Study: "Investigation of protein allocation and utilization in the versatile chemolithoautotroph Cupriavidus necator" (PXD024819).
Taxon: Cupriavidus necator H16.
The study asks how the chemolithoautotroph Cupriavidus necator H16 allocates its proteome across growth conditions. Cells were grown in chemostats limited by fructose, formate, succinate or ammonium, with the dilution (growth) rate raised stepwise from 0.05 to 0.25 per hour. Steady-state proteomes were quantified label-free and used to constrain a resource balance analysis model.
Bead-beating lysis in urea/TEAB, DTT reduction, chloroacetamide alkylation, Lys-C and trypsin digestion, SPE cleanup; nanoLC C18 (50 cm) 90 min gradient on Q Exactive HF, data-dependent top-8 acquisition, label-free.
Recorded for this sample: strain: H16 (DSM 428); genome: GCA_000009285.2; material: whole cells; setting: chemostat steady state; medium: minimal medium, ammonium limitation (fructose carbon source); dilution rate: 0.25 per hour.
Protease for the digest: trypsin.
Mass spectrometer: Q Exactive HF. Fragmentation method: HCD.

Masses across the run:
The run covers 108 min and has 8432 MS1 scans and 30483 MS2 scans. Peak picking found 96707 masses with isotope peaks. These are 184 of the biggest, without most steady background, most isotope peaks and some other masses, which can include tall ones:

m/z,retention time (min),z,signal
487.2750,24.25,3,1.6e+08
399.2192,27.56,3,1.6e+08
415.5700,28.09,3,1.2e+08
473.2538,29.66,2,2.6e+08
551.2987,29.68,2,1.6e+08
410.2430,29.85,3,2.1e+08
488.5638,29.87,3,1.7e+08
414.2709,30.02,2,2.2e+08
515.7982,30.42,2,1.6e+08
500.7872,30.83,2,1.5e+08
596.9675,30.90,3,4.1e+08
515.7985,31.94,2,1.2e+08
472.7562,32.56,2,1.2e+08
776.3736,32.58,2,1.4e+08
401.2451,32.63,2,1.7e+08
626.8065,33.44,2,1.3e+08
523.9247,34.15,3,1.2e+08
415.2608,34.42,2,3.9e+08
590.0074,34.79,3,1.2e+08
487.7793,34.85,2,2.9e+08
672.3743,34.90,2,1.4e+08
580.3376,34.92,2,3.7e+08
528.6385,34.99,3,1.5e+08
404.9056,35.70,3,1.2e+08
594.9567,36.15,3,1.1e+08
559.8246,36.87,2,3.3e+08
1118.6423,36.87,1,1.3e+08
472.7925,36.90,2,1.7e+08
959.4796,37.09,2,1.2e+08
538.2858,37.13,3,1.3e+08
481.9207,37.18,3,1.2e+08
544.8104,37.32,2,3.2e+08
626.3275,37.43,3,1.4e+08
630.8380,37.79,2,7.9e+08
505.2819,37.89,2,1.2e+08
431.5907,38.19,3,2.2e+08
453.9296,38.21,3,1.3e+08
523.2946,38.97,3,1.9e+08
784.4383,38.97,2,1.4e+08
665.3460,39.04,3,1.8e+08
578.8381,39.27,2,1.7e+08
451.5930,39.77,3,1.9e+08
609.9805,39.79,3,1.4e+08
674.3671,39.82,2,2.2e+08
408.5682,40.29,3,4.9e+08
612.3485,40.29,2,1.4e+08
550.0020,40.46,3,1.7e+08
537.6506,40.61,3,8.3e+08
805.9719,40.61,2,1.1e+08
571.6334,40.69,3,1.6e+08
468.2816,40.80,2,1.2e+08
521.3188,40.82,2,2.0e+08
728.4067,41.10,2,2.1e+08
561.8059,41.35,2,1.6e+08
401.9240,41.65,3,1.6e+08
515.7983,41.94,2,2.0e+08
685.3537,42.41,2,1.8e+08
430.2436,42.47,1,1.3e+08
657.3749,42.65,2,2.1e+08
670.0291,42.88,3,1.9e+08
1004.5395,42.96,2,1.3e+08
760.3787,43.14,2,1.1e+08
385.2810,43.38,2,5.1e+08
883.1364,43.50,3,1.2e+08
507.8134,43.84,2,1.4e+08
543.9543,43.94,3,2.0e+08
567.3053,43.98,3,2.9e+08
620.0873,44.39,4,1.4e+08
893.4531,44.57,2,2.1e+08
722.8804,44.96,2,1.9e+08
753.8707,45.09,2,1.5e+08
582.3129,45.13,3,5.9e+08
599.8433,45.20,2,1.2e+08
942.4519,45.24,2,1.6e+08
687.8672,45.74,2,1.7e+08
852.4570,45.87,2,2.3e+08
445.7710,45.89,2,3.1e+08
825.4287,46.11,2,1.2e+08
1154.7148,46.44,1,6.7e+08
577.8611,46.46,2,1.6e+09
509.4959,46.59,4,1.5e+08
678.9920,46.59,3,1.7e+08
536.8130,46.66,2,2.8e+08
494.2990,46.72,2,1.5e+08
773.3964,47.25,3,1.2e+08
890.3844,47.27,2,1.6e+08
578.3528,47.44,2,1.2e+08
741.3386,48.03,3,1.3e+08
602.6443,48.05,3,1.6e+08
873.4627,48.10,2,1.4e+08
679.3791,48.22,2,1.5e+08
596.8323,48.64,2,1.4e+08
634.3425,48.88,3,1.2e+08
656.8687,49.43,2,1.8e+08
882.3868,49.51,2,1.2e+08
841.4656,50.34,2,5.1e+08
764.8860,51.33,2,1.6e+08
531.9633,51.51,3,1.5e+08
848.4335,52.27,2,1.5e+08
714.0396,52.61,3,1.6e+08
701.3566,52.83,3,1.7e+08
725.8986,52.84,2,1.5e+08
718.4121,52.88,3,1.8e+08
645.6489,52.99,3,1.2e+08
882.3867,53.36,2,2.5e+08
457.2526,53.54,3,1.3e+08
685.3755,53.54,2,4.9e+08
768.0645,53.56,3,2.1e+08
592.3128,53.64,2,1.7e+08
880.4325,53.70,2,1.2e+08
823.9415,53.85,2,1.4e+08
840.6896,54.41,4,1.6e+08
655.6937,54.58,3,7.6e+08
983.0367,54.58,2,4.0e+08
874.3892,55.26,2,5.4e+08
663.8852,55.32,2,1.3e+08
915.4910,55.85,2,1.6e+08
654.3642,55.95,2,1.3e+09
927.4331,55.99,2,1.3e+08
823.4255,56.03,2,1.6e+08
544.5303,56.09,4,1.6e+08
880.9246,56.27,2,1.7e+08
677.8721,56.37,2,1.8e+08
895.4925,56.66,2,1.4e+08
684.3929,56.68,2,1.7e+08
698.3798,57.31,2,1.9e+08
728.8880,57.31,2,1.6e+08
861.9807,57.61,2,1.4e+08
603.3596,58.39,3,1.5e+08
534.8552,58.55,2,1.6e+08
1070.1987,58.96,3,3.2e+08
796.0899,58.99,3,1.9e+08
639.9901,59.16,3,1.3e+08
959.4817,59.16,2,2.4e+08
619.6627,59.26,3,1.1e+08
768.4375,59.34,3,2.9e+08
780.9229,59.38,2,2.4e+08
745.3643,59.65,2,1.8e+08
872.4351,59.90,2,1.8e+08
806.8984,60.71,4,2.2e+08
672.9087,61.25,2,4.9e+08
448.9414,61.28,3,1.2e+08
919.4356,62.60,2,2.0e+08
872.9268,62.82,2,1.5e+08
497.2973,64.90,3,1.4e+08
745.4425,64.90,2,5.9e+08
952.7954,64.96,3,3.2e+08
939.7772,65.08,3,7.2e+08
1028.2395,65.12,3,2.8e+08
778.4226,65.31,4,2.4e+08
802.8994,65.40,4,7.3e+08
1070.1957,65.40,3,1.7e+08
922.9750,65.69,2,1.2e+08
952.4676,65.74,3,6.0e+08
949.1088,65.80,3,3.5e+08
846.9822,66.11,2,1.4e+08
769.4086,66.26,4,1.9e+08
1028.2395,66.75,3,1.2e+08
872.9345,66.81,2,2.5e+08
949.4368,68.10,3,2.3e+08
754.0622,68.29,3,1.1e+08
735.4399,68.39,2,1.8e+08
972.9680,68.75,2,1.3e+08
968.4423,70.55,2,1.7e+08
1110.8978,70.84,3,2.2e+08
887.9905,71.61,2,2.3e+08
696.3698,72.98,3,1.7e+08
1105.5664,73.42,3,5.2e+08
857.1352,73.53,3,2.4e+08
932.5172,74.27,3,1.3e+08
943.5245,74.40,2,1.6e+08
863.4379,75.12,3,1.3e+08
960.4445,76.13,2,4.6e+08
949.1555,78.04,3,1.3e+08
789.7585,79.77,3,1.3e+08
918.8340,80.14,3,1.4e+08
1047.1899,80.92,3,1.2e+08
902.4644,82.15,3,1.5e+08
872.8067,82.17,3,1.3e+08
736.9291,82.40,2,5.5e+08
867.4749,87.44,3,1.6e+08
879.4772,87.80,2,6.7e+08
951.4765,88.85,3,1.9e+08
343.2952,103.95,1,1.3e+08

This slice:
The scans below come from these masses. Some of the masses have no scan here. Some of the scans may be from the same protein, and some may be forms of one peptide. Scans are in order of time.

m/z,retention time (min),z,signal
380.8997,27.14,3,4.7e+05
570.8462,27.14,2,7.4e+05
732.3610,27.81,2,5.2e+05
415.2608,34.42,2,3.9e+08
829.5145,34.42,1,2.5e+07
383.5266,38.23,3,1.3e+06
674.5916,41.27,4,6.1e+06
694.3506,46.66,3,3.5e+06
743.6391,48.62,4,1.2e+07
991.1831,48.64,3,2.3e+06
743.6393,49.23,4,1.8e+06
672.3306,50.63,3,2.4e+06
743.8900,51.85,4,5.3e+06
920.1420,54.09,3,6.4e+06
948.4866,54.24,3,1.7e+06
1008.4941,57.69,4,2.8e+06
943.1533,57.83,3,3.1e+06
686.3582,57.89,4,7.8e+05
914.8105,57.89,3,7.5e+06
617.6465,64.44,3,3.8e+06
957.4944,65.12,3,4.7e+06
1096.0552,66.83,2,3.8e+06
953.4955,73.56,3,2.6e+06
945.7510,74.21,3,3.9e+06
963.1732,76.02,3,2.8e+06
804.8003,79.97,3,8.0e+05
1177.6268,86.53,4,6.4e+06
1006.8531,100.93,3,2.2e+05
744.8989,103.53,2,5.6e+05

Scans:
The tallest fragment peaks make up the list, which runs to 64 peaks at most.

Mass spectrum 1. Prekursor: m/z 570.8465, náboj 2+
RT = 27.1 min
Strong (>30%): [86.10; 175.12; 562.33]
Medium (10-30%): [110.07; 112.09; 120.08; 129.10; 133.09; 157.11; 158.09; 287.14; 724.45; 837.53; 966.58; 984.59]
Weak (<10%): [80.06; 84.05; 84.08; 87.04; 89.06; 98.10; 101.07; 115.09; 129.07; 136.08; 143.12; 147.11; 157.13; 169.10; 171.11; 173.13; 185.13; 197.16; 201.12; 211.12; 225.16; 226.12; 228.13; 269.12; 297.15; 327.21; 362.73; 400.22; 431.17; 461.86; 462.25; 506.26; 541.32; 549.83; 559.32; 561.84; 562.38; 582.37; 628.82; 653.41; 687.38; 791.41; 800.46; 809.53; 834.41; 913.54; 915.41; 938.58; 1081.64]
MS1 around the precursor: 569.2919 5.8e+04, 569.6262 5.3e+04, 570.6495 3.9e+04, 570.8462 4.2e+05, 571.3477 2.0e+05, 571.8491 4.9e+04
Peaks accounted for: y1 175.12, y5 559.32, y6 687.38, y7 800.46, y8 913.54, y9 984.59, b5 582.37, b6 653.41, b6++ 327.21, b7 724.45, b7++ 362.73, b8 837.53, b9 966.58, y1-H2O 157.11, y1-NH3 158.09, y2-NH3 287.14, y3-NH3 400.22, b2-NH3 211.12, a8 809.53, a9 938.58, precursor-H2O++ 561.84, precursor-NH3++ 562.33, AI-CO internal 157.13, AI internal 185.13, immonium E-H2O 84.05, immonium L/I 86.10, immonium Q 101.07, immonium R-NH3 112.09
Top hit: RAIIQAAIER (high)
From: Electron transport complex subunit RsxB (rnfB, Q0KCI2)

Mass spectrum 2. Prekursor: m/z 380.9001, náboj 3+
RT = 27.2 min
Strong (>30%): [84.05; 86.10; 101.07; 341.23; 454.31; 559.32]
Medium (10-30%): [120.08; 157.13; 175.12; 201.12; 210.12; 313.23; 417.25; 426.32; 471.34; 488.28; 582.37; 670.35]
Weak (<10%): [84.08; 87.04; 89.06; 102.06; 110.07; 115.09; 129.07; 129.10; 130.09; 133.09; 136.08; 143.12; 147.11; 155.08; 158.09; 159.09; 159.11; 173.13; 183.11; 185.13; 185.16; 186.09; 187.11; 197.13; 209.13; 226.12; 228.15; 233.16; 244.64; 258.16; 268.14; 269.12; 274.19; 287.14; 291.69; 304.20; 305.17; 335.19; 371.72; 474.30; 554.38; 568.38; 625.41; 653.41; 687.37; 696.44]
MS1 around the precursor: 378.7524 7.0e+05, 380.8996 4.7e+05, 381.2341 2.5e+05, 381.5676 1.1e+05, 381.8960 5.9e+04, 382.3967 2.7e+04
Same neutral mass as scan 1, in a different charge state and at about the same time. Recurring here: scan 1's b5, b6, y1, y5 and y6.
Peaks accounted for: y1 175.12, y3 417.25, y3++ 209.13, y4 488.28, y4++ 244.64, y5 559.32, y6 687.37, b2 228.15, b3 341.23, b4 454.31, b5 582.37, b5++ 291.69, b6 653.41, y1-NH3 158.09, y2-NH3 287.14, y6-NH3 670.35, y6-H2O++ 335.19, a3 313.23, a4 426.32, a5 554.38, a6 625.41, AI-CO internal 157.13, AI internal 185.13, immonium E-H2O 84.05, immonium L/I 86.10, immonium Q 101.07, immonium E 102.06
Top hit: RAIIQAAIER (high)
From: Electron transport complex subunit RsxB (rnfB, Q0KCI2)

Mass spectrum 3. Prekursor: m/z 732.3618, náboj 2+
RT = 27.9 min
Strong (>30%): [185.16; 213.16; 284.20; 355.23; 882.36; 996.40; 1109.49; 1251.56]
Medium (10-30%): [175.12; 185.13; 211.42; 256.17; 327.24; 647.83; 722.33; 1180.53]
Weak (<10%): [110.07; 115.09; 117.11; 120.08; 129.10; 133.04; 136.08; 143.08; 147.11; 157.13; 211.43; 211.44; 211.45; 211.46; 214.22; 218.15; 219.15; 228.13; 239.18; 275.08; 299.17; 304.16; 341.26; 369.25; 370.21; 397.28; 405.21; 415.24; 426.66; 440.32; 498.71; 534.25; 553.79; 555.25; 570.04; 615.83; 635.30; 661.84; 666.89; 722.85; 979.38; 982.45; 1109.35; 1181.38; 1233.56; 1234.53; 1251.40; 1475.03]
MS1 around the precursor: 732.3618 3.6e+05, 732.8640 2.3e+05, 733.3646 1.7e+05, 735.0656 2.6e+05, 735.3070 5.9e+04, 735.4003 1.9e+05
Peaks accounted for: y1 175.12, y2 304.16, y3 405.21, y4 534.25, y5 635.30, y6 722.33, y7 882.36, y8 996.40, y8++ 498.71, y9 1109.49, y9++ 555.25, y10 1180.53, y11 1251.56, b2 213.16, b3 284.20, b4 355.23, y8-NH3 979.38, y11-H2O 1233.56, a2 185.16, a4 327.24, AA-CO internal 115.09, AA internal 143.08, IA-CO internal 157.13, IA internal 185.13, IN internal 228.13, IAA internal 256.17, NC[Carbamidomethyl] internal 275.08, AIN internal 299.17, IAAI internal 369.25, AAIN internal 370.21, immonium C(cam) 133.04
Top hit: VIAAINC[Carbamidomethyl]STETER (high)
From: IclR family transcriptional regulator (H16_A1232, Q0KC99)

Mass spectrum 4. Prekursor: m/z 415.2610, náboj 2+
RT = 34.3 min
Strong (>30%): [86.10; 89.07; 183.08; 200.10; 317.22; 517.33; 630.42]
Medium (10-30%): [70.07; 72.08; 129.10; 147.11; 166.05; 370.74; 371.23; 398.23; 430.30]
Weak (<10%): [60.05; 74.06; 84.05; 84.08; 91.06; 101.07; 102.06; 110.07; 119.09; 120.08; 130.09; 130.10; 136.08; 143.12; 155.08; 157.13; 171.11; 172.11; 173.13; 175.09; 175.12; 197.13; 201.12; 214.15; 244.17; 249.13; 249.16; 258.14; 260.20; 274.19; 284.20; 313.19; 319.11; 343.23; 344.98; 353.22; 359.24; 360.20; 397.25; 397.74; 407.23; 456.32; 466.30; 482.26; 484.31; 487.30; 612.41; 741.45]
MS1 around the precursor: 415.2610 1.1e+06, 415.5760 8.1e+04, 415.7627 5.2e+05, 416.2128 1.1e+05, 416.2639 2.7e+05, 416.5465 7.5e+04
Peaks accounted for: y1 147.11, y2 260.20, y3 317.22, y4 430.30, y5 517.33, y6 630.42, b2 200.10, b3 313.19, y1-H2O 129.10, y1-NH3 130.09, y6-H2O 612.41, y7-NH3 741.45, y7-H2O++ 370.74, y7-NH3++ 371.23, b2-NH3 183.08, a2 172.11, IG-CO internal 143.12, IG internal 171.11, LS-CO internal 173.13, LS internal 201.12, SIG internal 258.14, IGL internal 284.20, immonium S 60.05, immonium Q-NH3 84.05, immonium K-NH3 84.08, immonium L/I 86.10, immonium Q 101.07
Top hit: AQLSIGLK (high)
From: Small ribosomal subunit protein uS8 (rpsH, Q0K633)

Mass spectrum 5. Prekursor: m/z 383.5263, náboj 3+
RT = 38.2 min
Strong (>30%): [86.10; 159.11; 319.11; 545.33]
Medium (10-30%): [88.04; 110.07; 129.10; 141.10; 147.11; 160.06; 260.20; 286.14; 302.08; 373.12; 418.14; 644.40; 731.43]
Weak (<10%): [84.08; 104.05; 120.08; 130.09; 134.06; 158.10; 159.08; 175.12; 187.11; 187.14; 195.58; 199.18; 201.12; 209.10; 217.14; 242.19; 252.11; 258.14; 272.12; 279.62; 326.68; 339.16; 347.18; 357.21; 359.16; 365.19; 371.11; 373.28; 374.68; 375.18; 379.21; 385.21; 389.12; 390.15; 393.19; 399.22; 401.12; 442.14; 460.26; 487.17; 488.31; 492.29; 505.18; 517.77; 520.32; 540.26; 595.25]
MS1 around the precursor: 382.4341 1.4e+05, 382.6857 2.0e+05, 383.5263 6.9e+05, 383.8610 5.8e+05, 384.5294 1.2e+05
Peaks accounted for: no ion series assigned
Top hit: not identified

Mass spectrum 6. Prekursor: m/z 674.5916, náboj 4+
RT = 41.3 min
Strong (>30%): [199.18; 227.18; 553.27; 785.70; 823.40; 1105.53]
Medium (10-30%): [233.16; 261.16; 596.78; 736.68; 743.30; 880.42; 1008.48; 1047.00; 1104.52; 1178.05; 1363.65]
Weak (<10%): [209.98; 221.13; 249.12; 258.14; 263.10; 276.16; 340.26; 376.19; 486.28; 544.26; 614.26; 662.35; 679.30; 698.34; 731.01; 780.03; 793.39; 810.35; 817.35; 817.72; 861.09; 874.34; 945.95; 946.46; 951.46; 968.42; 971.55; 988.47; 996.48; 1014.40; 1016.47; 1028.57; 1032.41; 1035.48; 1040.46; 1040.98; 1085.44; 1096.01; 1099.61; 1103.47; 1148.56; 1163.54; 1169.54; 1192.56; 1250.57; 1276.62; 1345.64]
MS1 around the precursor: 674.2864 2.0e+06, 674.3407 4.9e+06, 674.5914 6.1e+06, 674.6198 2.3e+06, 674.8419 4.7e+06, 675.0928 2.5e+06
Peaks accounted for: no ion series assigned
Top hit: unassigned

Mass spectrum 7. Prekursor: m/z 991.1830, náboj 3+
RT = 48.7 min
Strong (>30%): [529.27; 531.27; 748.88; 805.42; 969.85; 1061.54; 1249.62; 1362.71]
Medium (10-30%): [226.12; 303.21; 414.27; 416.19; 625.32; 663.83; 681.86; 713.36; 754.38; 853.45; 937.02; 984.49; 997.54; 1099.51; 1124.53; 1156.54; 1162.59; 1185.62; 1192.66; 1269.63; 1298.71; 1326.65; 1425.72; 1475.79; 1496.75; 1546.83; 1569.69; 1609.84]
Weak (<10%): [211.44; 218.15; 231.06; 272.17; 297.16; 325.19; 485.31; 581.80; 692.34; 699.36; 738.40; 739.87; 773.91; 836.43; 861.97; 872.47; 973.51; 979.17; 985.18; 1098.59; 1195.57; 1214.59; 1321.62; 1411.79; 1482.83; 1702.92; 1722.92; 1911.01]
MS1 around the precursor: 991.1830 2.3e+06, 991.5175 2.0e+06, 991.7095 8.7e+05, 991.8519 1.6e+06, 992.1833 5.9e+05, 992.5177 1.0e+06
Peaks accounted for: y2 303.21, y7 836.43, y9 1061.54, y9++ 531.27, y10 1162.59, y10++ 581.80, y11 1249.62, y11++ 625.32, y12 1362.71, y12++ 681.86, y13 1475.79, y13++ 738.40, y14 1546.83, y14++ 773.91, y16 1702.92, y18++ 937.02, b4 416.19, b5 529.27, b7 754.38, b8 853.45, b9 984.49, b10 1099.51, b11 1156.54, b12 1269.63, b13 1326.65, b13++ 663.83, b14 1425.72, b14++ 713.36, b15 1496.75, b15++ 748.88, b16 1609.84, b16++ 805.42, b17 1722.92, b17++ 861.97, b19 1911.01, y9-CH4SO 997.54, y10-CH4SO 1098.59, y11-CH4SO 1185.62, y12-CH4SO 1298.71, y13-CH4SO 1411.79, y14-CH4SO 1482.83, b15-H2O++ 739.87, precursor-CH4SO+++ 969.85, precursor-H2O+++ 985.18, PQ internal 226.12, PQV internal 325.19
Top hit: GRSDIPQVMN[Deamidated]GLGVAIISTPQGLM[Oxidation]TDRK (high)
From: Small ribosomal subunit protein uS8 (rpsH, Q0K633)

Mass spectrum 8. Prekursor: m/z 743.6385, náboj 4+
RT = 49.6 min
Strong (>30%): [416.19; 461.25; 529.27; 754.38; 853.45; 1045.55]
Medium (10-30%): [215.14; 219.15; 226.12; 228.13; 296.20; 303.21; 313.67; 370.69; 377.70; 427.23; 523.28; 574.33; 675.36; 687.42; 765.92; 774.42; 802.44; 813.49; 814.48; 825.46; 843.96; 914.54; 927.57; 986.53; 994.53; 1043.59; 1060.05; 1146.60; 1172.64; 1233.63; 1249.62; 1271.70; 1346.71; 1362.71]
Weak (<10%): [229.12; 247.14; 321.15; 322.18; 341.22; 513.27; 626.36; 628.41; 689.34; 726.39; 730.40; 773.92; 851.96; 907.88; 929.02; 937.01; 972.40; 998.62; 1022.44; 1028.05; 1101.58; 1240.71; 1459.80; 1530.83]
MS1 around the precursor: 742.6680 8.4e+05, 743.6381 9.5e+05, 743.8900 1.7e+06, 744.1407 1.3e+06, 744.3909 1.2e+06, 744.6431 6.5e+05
Same neutral mass as scan 7, at another charge. A modification may sit on another residue here, which would move the fragments between the two sites. Recurring here: that scan's b4, b5, b7, b8 and y2.
Peaks accounted for: y2 303.21, y9 1045.55, y9++ 523.28, y10 1146.60, y11 1233.63, y12 1346.71, y13 1459.80, y13++ 730.40, y14 1530.83, y14++ 765.92, y16++ 843.96, y18++ 929.02, y19++ 986.53, y20++ 1060.05, b4 416.19, b5 529.27, b6++ 313.67, b7 754.38, b7++ 377.70, b8 853.45, b8++ 427.23, y20-CH4SO++ 1028.05, a7 726.39, a8 825.46, PQ internal 226.12, QV internal 228.13, DI internal 229.12, LGVA internal 341.22
Top hit: GRSDIPQVM[Oxidation]N[Deamidated]GLGVAIISTPQGLMTDRK (high)
From: Small ribosomal subunit protein uS8 (rpsH, Q0K633)

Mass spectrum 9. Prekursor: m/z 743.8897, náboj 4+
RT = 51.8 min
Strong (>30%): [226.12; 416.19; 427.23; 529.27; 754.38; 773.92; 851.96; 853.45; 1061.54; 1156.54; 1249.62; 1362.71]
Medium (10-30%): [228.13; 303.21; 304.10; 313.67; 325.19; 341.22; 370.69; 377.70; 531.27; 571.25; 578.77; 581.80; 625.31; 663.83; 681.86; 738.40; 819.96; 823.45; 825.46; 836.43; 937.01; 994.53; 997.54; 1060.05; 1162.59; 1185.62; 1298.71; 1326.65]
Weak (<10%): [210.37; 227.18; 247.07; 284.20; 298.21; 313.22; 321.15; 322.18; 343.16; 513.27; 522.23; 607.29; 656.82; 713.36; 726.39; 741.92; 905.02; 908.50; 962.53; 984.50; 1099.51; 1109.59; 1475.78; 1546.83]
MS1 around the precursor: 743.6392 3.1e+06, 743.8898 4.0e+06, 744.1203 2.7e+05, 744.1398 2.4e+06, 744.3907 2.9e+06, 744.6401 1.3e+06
Peaks accounted for: y2 303.21, y7 836.43, y9 1061.54, y9++ 531.27, y10 1162.59, y10++ 581.80, y11 1249.62, y11++ 625.31, y12 1362.71, y12++ 681.86, y13 1475.78, y13++ 738.40, y14 1546.83, y14++ 773.92, y15++ 823.45, y16++ 851.96, y17++ 908.50, y18++ 937.01, y19++ 994.53, y20++ 1060.05, y21++ 1109.59, b4 416.19, b5 529.27, b6++ 313.67, b7 754.38, b7++ 377.70, b8 853.45, b8++ 427.23, b9 984.50, b10 1099.51, b11 1156.54, b11++ 578.77, b13 1326.65, b13++ 663.83, b14++ 713.36, y9-CH4SO 997.54, y11-CH4SO 1185.62, y12-CH4SO 1298.71, y14-CH4SO++ 741.92, y16-CH4SO++ 819.96, y18-CH4SO++ 905.02, y19-CH4SO++ 962.53, a7 726.39, a8 825.46, PQ internal 226.12, II internal 227.18, QV internal 228.13, MN[Deamidated] internal 247.07, VAI internal 284.20, AII internal 298.21, MN[Deamidated]G internal 304.10, PQV internal 325.19, LGVA internal 341.22, N[Deamidated]GLG internal 343.16, PQVMN[Deamidated] internal 571.25
Top hit: GRSDIPQVMN[Deamidated]GLGVAIISTPQGLM[Oxidation]TDRK with an M+1 precursor (fairly high)
From: Small ribosomal subunit protein uS8 (rpsH, Q0K633)

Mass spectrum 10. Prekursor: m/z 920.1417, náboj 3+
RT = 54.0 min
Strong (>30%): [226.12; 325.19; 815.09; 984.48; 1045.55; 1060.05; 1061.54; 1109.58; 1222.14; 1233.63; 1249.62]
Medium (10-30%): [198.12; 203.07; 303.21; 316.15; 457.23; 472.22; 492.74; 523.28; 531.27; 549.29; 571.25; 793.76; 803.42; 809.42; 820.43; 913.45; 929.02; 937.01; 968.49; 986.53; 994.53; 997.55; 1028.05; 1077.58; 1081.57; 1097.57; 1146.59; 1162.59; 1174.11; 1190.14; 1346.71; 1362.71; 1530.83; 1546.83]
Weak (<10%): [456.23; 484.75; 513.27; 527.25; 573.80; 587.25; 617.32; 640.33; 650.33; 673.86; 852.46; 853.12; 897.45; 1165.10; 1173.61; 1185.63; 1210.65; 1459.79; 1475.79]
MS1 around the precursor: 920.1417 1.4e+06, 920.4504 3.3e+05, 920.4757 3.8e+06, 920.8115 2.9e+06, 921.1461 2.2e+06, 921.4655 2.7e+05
Against scan 8, the neutral mass is about 213.12 Da lighter. The peaks in common include scan 8's y10, y11, y12, y13, y14, y18++, y19++ and y20++. Shifted by that mass: that scan's b4 to 203.07 (b2 here), b5 to 316.15 (b3 here), b8 to 640.33 (b6 here).
Peaks accounted for: y2 303.21, y5 650.33, y7 820.43, y9 1045.55, y9++ 523.28, y10 1146.59, y10++ 573.80, y11 1233.63, y11++ 617.32, y12 1346.71, y12++ 673.86, y13 1459.79, y14 1530.83, y18++ 929.02, y19++ 986.53, y20++ 1060.05, y21++ 1109.58, y22++ 1173.61, y23++ 1222.14, y23+++ 815.09, b2 203.07, b3 316.15, b6 640.33, y20-CH4SO++ 1028.05, y21-CH4SO++ 1077.58, y22-NH3++ 1165.10, y23-CH4SO++ 1190.14, PQV internal 325.19, PQVM[Oxidation] internal 472.22, PQVM[Oxidation]N[Deamidated] internal 587.25, y22++ 13C 1174.11
Top hit: SDIPQVM[Oxidation]N[Deamidated]GLGVAIISTPQGLMTDRK (high)
From: Small ribosomal subunit protein uS8 (rpsH, Q0K633)

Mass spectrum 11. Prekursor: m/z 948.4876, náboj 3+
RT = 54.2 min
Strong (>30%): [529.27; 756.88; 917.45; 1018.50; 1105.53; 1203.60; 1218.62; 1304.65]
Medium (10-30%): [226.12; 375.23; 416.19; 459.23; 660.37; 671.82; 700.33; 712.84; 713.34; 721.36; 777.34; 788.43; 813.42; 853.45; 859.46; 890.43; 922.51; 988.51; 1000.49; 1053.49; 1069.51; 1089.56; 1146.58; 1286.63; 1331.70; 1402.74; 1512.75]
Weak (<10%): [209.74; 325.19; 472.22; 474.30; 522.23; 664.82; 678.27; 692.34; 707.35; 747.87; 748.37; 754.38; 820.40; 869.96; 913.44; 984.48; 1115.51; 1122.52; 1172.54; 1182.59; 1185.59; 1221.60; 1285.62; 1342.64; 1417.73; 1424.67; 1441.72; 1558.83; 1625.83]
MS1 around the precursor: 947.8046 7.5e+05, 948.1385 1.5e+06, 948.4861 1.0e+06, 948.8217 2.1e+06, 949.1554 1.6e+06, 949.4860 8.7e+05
Against scan 8, the neutral mass is about 128.08 Da lighter. Shared peaks include scan 8's b4, b5, b7 and b8. Moved by the same mass, divided by the ion's charge: that scan's y9 to 917.45 (y8 here), y9++ to 459.23 (y8++ here), y10 to 1018.50 (y9 here), y11 to 1105.53 (y10 here), y12 to 1218.62 (y11 here).
Peaks accounted for: y4 522.23, y6 692.34, y7 820.40, y8 917.45, y8++ 459.23, y9 1018.50, y10 1105.53, y11 1218.62, y12 1331.70, y13 1402.74, y15 1558.83, b4 416.19, b5 529.27, b7 754.38, b8 853.45, b9 1000.49, b10 1115.51, b11 1172.54, b12 1285.62, b13 1342.64, b13++ 671.82, b14 1441.72, b14++ 721.36, b15 1512.75, b15++ 756.88, b16 1625.83, b16++ 813.42, b17++ 869.96, b14-NH3 1424.67, b14-NH3++ 712.84, b15-H2O++ 747.87, b15-NH3++ 748.37, PQ internal 226.12, PQV internal 325.19, PQVM[Oxidation] internal 472.22, b14-NH3++ 13C 713.34
Top hit: GRSDIPQVM[Oxidation]N[Deamidated]GLGVAIISTPQGLMTDR (high)
From: Small ribosomal subunit protein uS8 (rpsH, Q0K633)

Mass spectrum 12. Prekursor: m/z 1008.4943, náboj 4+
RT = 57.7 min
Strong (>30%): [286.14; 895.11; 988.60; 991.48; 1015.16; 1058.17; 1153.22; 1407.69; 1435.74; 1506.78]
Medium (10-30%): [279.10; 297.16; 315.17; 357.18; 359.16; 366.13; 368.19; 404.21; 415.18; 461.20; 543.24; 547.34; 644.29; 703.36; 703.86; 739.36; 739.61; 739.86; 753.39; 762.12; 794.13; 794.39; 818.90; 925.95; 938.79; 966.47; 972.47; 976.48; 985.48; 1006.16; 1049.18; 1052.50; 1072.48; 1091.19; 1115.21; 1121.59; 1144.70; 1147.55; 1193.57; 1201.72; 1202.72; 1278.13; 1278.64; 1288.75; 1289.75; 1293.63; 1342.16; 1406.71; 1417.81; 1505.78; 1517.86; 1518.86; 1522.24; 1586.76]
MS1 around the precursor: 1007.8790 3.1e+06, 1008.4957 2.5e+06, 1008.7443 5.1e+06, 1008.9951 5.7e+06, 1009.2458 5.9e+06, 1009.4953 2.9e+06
Peaks accounted for: y5 404.21, b2 279.10, b3 366.13, b10 1072.48, b17++ 925.95, b18++ 976.48, b23++ 1278.13, b24++ 1342.16, b24+++ 895.11, b25++ 1407.69, b25+++ 938.79, b26+++ 972.47, b27+++ 991.48, b28++ 1522.24, b28+++ 1015.16, b29++ 1586.76, b29+++ 1058.17, b30+++ 1091.19, b32+++ 1153.22, y4-H2O 315.17, b4-H2O 461.20, VAD internal 286.14, GAEV internal 357.18, TGAE internal 359.16, EVAD internal 415.18, b23++ 13C 1278.64
Top hit: YDSLWAAAGHPHAVFNLTPHQLQQMTGAEVADVAAGSVA (fairly high)
From: Uncharacterized conserved protein containing prolyl-tRNA synthetase domain (H16_A0187, Q0KF82)
Likely co-fragmented peptide: GGVDGPVRPGDGEVLVTGASGGVGTVAISLLSK/3 at m/z 1007.88, with y5 547.34, y10 988.60, y12 1144.70, y13 1201.72, y14 1288.75, y17 1517.86

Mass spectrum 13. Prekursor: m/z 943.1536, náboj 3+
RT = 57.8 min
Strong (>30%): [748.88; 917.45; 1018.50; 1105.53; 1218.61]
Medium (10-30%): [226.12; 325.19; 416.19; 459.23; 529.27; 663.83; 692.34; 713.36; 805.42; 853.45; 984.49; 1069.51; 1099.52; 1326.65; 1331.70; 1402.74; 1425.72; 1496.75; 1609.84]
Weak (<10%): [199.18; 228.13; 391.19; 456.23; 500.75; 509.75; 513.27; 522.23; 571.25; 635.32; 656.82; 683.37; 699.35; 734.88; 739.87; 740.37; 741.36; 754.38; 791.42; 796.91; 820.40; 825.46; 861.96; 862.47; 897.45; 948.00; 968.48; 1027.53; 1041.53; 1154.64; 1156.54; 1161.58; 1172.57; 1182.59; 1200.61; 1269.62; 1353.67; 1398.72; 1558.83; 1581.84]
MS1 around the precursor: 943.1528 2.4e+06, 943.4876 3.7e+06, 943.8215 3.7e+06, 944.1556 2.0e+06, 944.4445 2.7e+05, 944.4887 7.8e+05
Against scan 11, this peptide measures about 16.00 Da lighter. Shared peaks include scan 11's y8, y8++, y9, y10, y11, y12, y13 and y15. Shifted by that mass: scan 11's b9 to 984.49, b10 to 1099.52, b11 to 1156.54, b12 to 1269.62, b13 to 1326.65.
Peaks accounted for: y3 391.19, y4 522.23, y5 635.32, y6 692.34, y7 820.40, y8 917.45, y8++ 459.23, y9 1018.50, y9++ 509.75, y10 1105.53, y11 1218.61, y12 1331.70, y13 1402.74, y15 1558.83, b4 416.19, b5 529.27, b7 754.38, b8 853.45, b9 984.49, b10 1099.52, b11 1156.54, b12 1269.62, b13 1326.65, b13++ 663.83, b14 1425.72, b14++ 713.36, b15 1496.75, b15++ 748.88, b16 1609.84, b16++ 805.42, b17++ 861.96, y9-H2O++ 500.75, y11-H2O 1200.61, b15-H2O++ 739.87, b15-NH3++ 740.37, b16-NH3++ 796.91, a8 825.46, a16 1581.84, PQ internal 226.12, QV internal 228.13, PQV internal 325.19, PQVM internal 456.23, PQVMN[Deamidated] internal 571.25, b17++ 13C 862.47
Top hit: GRSDIPQVMN[Deamidated]GLGVAIISTPQGLMTDR (high)
From: Small ribosomal subunit protein uS8 (rpsH, Q0K633)

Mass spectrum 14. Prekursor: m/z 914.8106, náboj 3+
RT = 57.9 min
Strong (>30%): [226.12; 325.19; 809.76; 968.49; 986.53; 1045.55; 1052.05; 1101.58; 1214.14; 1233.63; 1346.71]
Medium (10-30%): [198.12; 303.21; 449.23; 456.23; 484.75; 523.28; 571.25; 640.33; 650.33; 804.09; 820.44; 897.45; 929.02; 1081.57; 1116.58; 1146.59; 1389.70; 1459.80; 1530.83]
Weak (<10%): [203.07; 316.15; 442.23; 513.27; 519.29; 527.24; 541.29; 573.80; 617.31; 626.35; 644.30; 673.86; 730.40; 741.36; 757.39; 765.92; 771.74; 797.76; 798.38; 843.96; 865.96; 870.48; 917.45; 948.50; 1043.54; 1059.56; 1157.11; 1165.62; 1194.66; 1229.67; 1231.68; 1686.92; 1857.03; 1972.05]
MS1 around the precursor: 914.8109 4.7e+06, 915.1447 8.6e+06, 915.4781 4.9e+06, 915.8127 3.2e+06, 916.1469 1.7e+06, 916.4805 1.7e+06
Compared with scan 10, this peptide measures about 15.99 Da lighter. Shared peaks include that scan's y11, y11++, y12, y12++, y13, y14, y18++ and y19++. Moved by the same mass, divided by the ion's charge: scan 10's y20++ to 1052.05, y21++ to 1101.58, y22++ to 1165.62, y23++ to 1214.14, y23+++ to 809.76.
Peaks accounted for: y2 303.21, y4 519.29, y5 650.33, y7 820.44, y8 948.50, y9 1045.55, y9++ 523.28, y10 1146.59, y10++ 573.80, y11 1233.63, y11++ 617.31, y12 1346.71, y12++ 673.86, y13 1459.80, y13++ 730.40, y14 1530.83, y14++ 765.92, y16 1686.92, y16++ 843.96, y18 1857.03, y18++ 929.02, y19 1972.05, y19++ 986.53, y20++ 1052.05, y21++ 1101.58, y22++ 1165.62, y23++ 1214.14, y23+++ 809.76, b2 203.07, b3 316.15, b6 640.33, y20-NH3++ 1043.54, y22-NH3++ 1157.11, PQ-CO internal 198.12, PQ internal 226.12, PQV internal 325.19, PQVM internal 456.23, PQVMN[Deamidated] internal 571.25
Top hit: SDIPQVMN[Deamidated]GLGVAIISTPQGLMTDRK (high)
From: Small ribosomal subunit protein uS8 (rpsH, Q0K633)

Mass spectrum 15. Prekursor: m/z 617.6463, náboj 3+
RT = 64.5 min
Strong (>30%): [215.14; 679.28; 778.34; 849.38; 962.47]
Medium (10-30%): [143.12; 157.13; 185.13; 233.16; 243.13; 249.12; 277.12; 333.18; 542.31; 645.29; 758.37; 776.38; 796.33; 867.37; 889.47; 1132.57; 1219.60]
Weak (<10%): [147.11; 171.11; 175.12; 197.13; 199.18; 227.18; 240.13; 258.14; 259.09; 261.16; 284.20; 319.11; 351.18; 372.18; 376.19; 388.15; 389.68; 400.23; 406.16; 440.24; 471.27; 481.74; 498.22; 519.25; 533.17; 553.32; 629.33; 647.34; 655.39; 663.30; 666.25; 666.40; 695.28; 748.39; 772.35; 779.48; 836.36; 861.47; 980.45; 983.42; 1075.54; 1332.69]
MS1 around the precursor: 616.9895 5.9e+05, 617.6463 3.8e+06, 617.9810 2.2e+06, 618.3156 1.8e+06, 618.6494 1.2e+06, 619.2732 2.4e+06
Peaks accounted for: no ion series assigned
Top hit: unknown

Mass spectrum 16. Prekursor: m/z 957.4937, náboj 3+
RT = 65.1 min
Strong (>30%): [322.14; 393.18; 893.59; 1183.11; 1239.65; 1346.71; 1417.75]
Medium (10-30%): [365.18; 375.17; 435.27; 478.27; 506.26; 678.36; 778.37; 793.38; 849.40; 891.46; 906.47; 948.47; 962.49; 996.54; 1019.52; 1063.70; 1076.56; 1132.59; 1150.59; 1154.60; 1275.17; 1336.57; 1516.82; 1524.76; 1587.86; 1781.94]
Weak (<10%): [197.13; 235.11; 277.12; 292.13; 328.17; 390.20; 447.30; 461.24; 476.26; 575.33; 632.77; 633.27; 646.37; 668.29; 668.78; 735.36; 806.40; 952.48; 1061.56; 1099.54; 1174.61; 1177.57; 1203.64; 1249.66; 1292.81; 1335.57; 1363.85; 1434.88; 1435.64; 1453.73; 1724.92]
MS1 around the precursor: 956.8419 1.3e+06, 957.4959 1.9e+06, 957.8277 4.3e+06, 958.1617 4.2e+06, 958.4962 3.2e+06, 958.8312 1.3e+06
Peaks accounted for: y3 435.27, y5 678.36, y6 793.38, y7 906.47, y9 1150.59, y10 1249.66, y11 1346.71, y12 1417.75, y13 1516.82, y14 1587.86, y15 1724.92, y16 1781.94, y18++ 996.54, y19++ 1076.56, y21++ 1154.60, y22++ 1183.11, y23++ 1239.65, y24++ 1275.17, b3 322.14, b4 393.18, b5 506.26, b15 1453.73, b16 1524.76, y22-NH3++ 1174.61, b4-H2O 375.17, a4 365.18, a5 478.27, PV internal 197.13, YA internal 235.11, GYA internal 292.13, PVM internal 328.17, PIGHA internal 476.26, PIGHAV internal 575.33
Top hit: TGYAIGGVC[Carbamidomethyl]PIGHAVAPVMLLDQDLFR (high)
From: Uncharacterized conserved protein containing prolyl-tRNA synthetase domain (H16_A0187, Q0KF82)

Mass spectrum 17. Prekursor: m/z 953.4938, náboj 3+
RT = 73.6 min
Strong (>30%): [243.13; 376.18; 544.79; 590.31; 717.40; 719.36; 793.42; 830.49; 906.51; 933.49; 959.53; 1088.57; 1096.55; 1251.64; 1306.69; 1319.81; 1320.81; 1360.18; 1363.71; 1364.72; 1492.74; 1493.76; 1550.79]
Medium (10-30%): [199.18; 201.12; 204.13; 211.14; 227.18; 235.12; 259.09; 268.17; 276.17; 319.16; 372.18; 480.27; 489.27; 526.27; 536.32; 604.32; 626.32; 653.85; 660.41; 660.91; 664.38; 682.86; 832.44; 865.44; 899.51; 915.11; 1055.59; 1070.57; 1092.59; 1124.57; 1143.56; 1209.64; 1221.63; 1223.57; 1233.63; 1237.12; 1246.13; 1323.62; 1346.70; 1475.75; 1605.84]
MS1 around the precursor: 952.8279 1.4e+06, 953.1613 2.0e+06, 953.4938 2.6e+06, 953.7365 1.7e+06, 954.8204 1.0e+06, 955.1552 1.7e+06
Peaks accounted for: y2 204.13, y3 319.16, y4 376.18, y5 489.27, y6 590.31, y7 719.36, y8 832.44, y9 933.49, y10 1096.55, y11 1209.64, y12 1306.69, y12++ 653.85, y13 1363.71, y14 1492.74, y15 1605.84, b2 235.12, b6 604.32, b7 717.40, b8 830.49, b9 959.53, b9++ 480.27, b10 1088.57, b10++ 544.79, b11 1251.64, b11++ 626.32, b12 1364.72, b12++ 682.86, b13 1493.76, b14 1550.79, b10-H2O 1070.57, b11-H2O 1233.63, b12-H2O 1346.70, b13-H2O 1475.75, LL-CO internal 199.18, PL internal 211.14, LL internal 227.18, LE internal 243.13, EE internal 259.09, GPL internal 268.17, LEE internal 372.18
Top hit: HPGQALLLEEYLEGPLYTLETLGDGK with an M+2 precursor (high)
From: ATP-grasp domain-containing protein (PHG125, Q7WXJ9)

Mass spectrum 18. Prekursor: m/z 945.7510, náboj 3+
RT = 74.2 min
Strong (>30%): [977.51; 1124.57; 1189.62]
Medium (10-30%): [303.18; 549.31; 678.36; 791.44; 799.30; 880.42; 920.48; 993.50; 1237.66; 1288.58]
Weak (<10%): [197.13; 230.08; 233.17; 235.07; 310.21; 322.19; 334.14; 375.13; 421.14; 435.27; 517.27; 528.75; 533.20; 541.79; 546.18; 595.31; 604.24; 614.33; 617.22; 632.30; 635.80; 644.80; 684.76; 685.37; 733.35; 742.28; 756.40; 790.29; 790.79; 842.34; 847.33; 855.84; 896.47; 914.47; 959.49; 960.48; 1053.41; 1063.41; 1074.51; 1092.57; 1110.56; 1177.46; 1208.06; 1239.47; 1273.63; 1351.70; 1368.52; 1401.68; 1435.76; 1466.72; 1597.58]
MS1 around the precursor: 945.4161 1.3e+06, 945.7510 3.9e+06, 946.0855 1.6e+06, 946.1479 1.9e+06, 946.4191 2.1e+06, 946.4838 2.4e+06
Peaks accounted for: no ion series assigned
Top hit: unknown

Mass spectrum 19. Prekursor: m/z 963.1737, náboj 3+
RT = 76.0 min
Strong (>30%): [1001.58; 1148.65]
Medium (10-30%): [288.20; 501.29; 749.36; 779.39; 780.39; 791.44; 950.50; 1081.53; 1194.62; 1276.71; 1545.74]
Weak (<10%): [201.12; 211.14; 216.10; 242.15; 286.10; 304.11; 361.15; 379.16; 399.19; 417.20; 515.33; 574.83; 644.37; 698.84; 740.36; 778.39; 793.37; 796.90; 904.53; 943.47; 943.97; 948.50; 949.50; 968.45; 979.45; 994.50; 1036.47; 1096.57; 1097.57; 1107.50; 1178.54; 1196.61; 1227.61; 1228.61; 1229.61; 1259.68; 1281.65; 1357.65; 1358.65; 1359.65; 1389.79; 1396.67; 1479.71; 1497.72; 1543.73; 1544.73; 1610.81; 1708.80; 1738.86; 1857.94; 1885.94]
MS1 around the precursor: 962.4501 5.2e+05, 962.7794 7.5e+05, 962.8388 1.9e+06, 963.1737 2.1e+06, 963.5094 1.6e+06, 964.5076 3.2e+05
Peaks accounted for: y2 288.20, y4 515.33, y5 644.37, y6 791.44, y7 904.53, y8 1001.58, y8++ 501.29, y9 1148.65, y9++ 574.83, y10 1276.71, y11 1389.79, b2 201.12, b8 968.45, b9 1081.53, b10 1194.62, b11 1281.65, b12 1396.67, b12++ 698.84, b13 1497.72, b13++ 749.36, b14 1610.81, b15 1738.86, b16 1885.94, b16++ 943.47, y10-NH3 1259.68, b13-H2O 1479.71, b13-H2O++ 740.36, b14-H2O++ 796.90, a16 1857.94, PL internal 211.14, LQ internal 242.15, SDT-H2O internal 286.10, SDT internal 304.11, LSDT internal 417.20, b16++ 13C 943.97
Top hit: SIGDYREFLLSDTLQFPLFEQVLR with an M+1 precursor (high)
From: ATP-grasp domain-containing protein (PHG125, Q7WXJ9)

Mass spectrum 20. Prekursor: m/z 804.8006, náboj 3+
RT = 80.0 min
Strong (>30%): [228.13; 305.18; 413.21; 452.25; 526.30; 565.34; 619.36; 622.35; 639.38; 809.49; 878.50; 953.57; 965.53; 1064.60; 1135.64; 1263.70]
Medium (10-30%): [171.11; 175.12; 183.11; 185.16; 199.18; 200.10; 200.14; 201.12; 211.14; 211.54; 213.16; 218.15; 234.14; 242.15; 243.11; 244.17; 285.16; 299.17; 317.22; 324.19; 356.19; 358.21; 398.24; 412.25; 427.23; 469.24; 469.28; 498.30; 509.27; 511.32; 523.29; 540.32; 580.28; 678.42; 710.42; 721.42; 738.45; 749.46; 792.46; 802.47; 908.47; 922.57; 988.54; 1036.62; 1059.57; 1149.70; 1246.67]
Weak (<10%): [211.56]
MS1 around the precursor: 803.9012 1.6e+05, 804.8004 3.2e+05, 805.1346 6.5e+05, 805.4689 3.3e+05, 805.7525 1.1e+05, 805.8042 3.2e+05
Peaks accounted for: y2 234.14, y3 305.18, y4 452.25, y5 565.34, y6 678.42, y7 749.46, y8 878.50, y9 965.53, y10 1064.60, y11 1135.64, y12 1263.70, b2 171.11, b3 285.16, b4 413.21, b5 526.30, b6 639.38, b7 738.45, b8 809.49, b9 922.57, b10 1036.62, b11 1149.70, y12-NH3 1246.67, b5-NH3 509.27, b6-NH3 622.35, b7-NH3 721.42, b8-NH3 792.46, a5 498.30, IV-CO internal 185.16, QA internal 200.10, LN-CO internal 200.14, IV internal 213.16, LN internal 228.13, QI internal 242.15, NQ internal 243.11, ALN internal 299.17, NQI internal 356.19, VALN internal 398.24, ALNI internal 412.25, ANQI internal 427.23, NQII internal 469.28
Top hit: VANQIIVALNIQAVSEALLFASK (high)
From: 2-hydroxy-3-oxopropionate reductase (glxR, Q0K5R3)

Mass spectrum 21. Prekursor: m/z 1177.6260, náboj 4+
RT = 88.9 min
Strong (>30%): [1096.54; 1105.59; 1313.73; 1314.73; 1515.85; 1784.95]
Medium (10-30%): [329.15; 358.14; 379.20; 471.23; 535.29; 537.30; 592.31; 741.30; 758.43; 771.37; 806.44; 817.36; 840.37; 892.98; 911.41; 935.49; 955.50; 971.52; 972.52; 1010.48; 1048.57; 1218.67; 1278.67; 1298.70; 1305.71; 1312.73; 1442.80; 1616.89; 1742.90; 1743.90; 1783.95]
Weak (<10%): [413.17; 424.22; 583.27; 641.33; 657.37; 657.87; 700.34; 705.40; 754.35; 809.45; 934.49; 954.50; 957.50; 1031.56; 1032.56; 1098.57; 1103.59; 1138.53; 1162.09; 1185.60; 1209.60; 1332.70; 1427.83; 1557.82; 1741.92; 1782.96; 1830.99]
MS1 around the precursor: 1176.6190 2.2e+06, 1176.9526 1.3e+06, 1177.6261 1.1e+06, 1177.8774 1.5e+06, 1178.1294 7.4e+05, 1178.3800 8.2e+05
Peaks accounted for: no ion series assigned
Top hit: no confident match

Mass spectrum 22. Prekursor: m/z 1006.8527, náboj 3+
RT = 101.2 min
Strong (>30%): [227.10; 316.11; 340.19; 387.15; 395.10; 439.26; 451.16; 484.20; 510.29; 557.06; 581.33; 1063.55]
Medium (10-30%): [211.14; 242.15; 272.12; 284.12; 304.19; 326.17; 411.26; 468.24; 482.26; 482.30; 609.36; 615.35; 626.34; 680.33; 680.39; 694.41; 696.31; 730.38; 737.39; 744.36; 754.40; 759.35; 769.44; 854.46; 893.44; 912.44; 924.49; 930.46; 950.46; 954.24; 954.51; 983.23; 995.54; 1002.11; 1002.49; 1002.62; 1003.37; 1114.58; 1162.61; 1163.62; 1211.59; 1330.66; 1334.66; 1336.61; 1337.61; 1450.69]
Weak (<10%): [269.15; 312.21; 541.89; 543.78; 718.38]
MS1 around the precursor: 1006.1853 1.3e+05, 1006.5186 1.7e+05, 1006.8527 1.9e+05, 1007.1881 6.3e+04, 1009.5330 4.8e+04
Peaks accounted for: no ion series assigned
Top hit: no peptide assigned

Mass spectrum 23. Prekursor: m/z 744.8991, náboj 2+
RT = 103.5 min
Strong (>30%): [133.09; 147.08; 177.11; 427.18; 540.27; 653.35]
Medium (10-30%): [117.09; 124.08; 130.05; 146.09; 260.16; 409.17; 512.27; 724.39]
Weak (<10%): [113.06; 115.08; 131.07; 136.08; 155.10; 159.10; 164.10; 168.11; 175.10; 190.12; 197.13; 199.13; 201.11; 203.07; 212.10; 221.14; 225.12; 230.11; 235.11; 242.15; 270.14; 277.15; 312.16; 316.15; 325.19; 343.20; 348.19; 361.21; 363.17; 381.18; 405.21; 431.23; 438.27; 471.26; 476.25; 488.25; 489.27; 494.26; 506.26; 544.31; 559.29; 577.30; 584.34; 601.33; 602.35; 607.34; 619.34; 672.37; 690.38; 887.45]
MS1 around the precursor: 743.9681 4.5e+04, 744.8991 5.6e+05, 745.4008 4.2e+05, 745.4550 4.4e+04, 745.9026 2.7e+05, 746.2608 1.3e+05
Peaks accounted for: y1 147.08, y2 260.16, y3 361.21, y4 489.27, y5 602.35, b2 225.12, b3 312.16, b4 427.18, b5 540.27, b6 653.35, b7 724.39, b8 887.45, y1-NH3 130.05, y2-H2O 242.15, y3-H2O 343.20, y4-H2O 471.26, y5-H2O 584.34, b4-H2O 409.17, a2 197.13, a5 512.27, SD internal 203.07, QT-H2O internal 212.10, QT internal 230.11, AY internal 235.11, YL internal 277.15, ISD internal 316.15, LAY internal 348.19, YLQ internal 405.21, AYLQ internal 476.25, YLQT internal 506.26, immonium Y 136.08
Top hit: [Gln->pyro-Glu]-QISDLLAYLQTLQ (high)
From: Cytochrome c family protein (H16_B2320, Q0JYS2)

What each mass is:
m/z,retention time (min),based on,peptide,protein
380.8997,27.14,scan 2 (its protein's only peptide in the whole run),RAIIQAAIER,rnfB (rests on one peptide)
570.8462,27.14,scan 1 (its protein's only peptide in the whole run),RAIIQAAIER,rnfB (rests on one peptide)
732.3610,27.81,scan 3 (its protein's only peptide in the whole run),VIAAINC[Carbamidomethyl]STETER,IclR family transcriptional regulator (Q0KC99) (rests on one peptide)
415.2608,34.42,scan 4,AQLSIGLK,rpsH
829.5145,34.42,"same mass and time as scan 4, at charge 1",AQLSIGLK,rpsH
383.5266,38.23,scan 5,no label,-
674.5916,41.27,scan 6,no label,-
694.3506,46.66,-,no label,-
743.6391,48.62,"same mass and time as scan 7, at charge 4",GRSDIPQVMN[Deamidated]GLGVAIISTPQGLM[Oxidation]TDRK,rpsH
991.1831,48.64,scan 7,GRSDIPQVMN[Deamidated]GLGVAIISTPQGLM[Oxidation]TDRK,rpsH
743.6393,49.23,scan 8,GRSDIPQVM[Oxidation]N[Deamidated]GLGVAIISTPQGLMTDRK,rpsH
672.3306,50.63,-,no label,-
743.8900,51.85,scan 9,GRSDIPQVMN[Deamidated]GLGVAIISTPQGLM[Oxidation]TDRK with an M+1 precursor,rpsH
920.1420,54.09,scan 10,SDIPQVM[Oxidation]N[Deamidated]GLGVAIISTPQGLMTDRK,rpsH
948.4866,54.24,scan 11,GRSDIPQVM[Oxidation]N[Deamidated]GLGVAIISTPQGLMTDR,rpsH
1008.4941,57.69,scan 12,YDSLWAAAGHPHAVFNLTPHQLQQMTGAEVADVAAGSVA,Uncharacterized conserved protein containing prolyl-tRNA synthetase domain (Q0KF82)
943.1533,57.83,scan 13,GRSDIPQVMN[Deamidated]GLGVAIISTPQGLMTDR,rpsH
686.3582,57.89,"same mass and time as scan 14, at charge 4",SDIPQVMN[Deamidated]GLGVAIISTPQGLMTDRK,rpsH
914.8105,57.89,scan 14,SDIPQVMN[Deamidated]GLGVAIISTPQGLMTDRK,rpsH
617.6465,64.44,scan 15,no label,-
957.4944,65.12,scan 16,TGYAIGGVC[Carbamidomethyl]PIGHAVAPVMLLDQDLFR,Uncharacterized conserved protein containing prolyl-tRNA synthetase domain (Q0KF82)
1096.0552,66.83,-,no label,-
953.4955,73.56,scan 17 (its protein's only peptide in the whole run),HPGQALLLEEYLEGPLYTLETLGDGK with an M+2 precursor,PHG125 (rests on one peptide)
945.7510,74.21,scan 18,no label,-
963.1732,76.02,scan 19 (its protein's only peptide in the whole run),SIGDYREFLLSDTLQFPLFEQVLR with an M+1 precursor,PHG125 (rests on one peptide)
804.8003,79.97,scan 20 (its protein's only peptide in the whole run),VANQIIVALNIQAVSEALLFASK,glxR (rests on one peptide)
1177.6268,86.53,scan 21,no label,-
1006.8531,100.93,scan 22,no label,-
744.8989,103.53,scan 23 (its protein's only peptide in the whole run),[Gln->pyro-Glu]-QISDLLAYLQTLQ,Cytochrome c family protein (Q0JYS2) (rests on one peptide)

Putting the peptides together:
- Scans 4, 7, 8, 9, 10, 11, 13 and 14: 4 peptides of Small ribosomal subunit protein uS8 (rpsH, Q0K633). These scans cover residues 58-65 and 89-116 of its 131 residues.
- Scans 12 and 16: 2 peptides of Uncharacterized conserved protein containing prolyl-tRNA synthetase domain (H16_A0187, Q0KF82). These scans cover residues 101-166 of its 166 residues.
- Scans 17 and 19: 2 peptides of ATP-grasp domain-containing protein (PHG125, Q7WXJ9). These scans cover residues 184-209 and 280-303 of its 401 residues.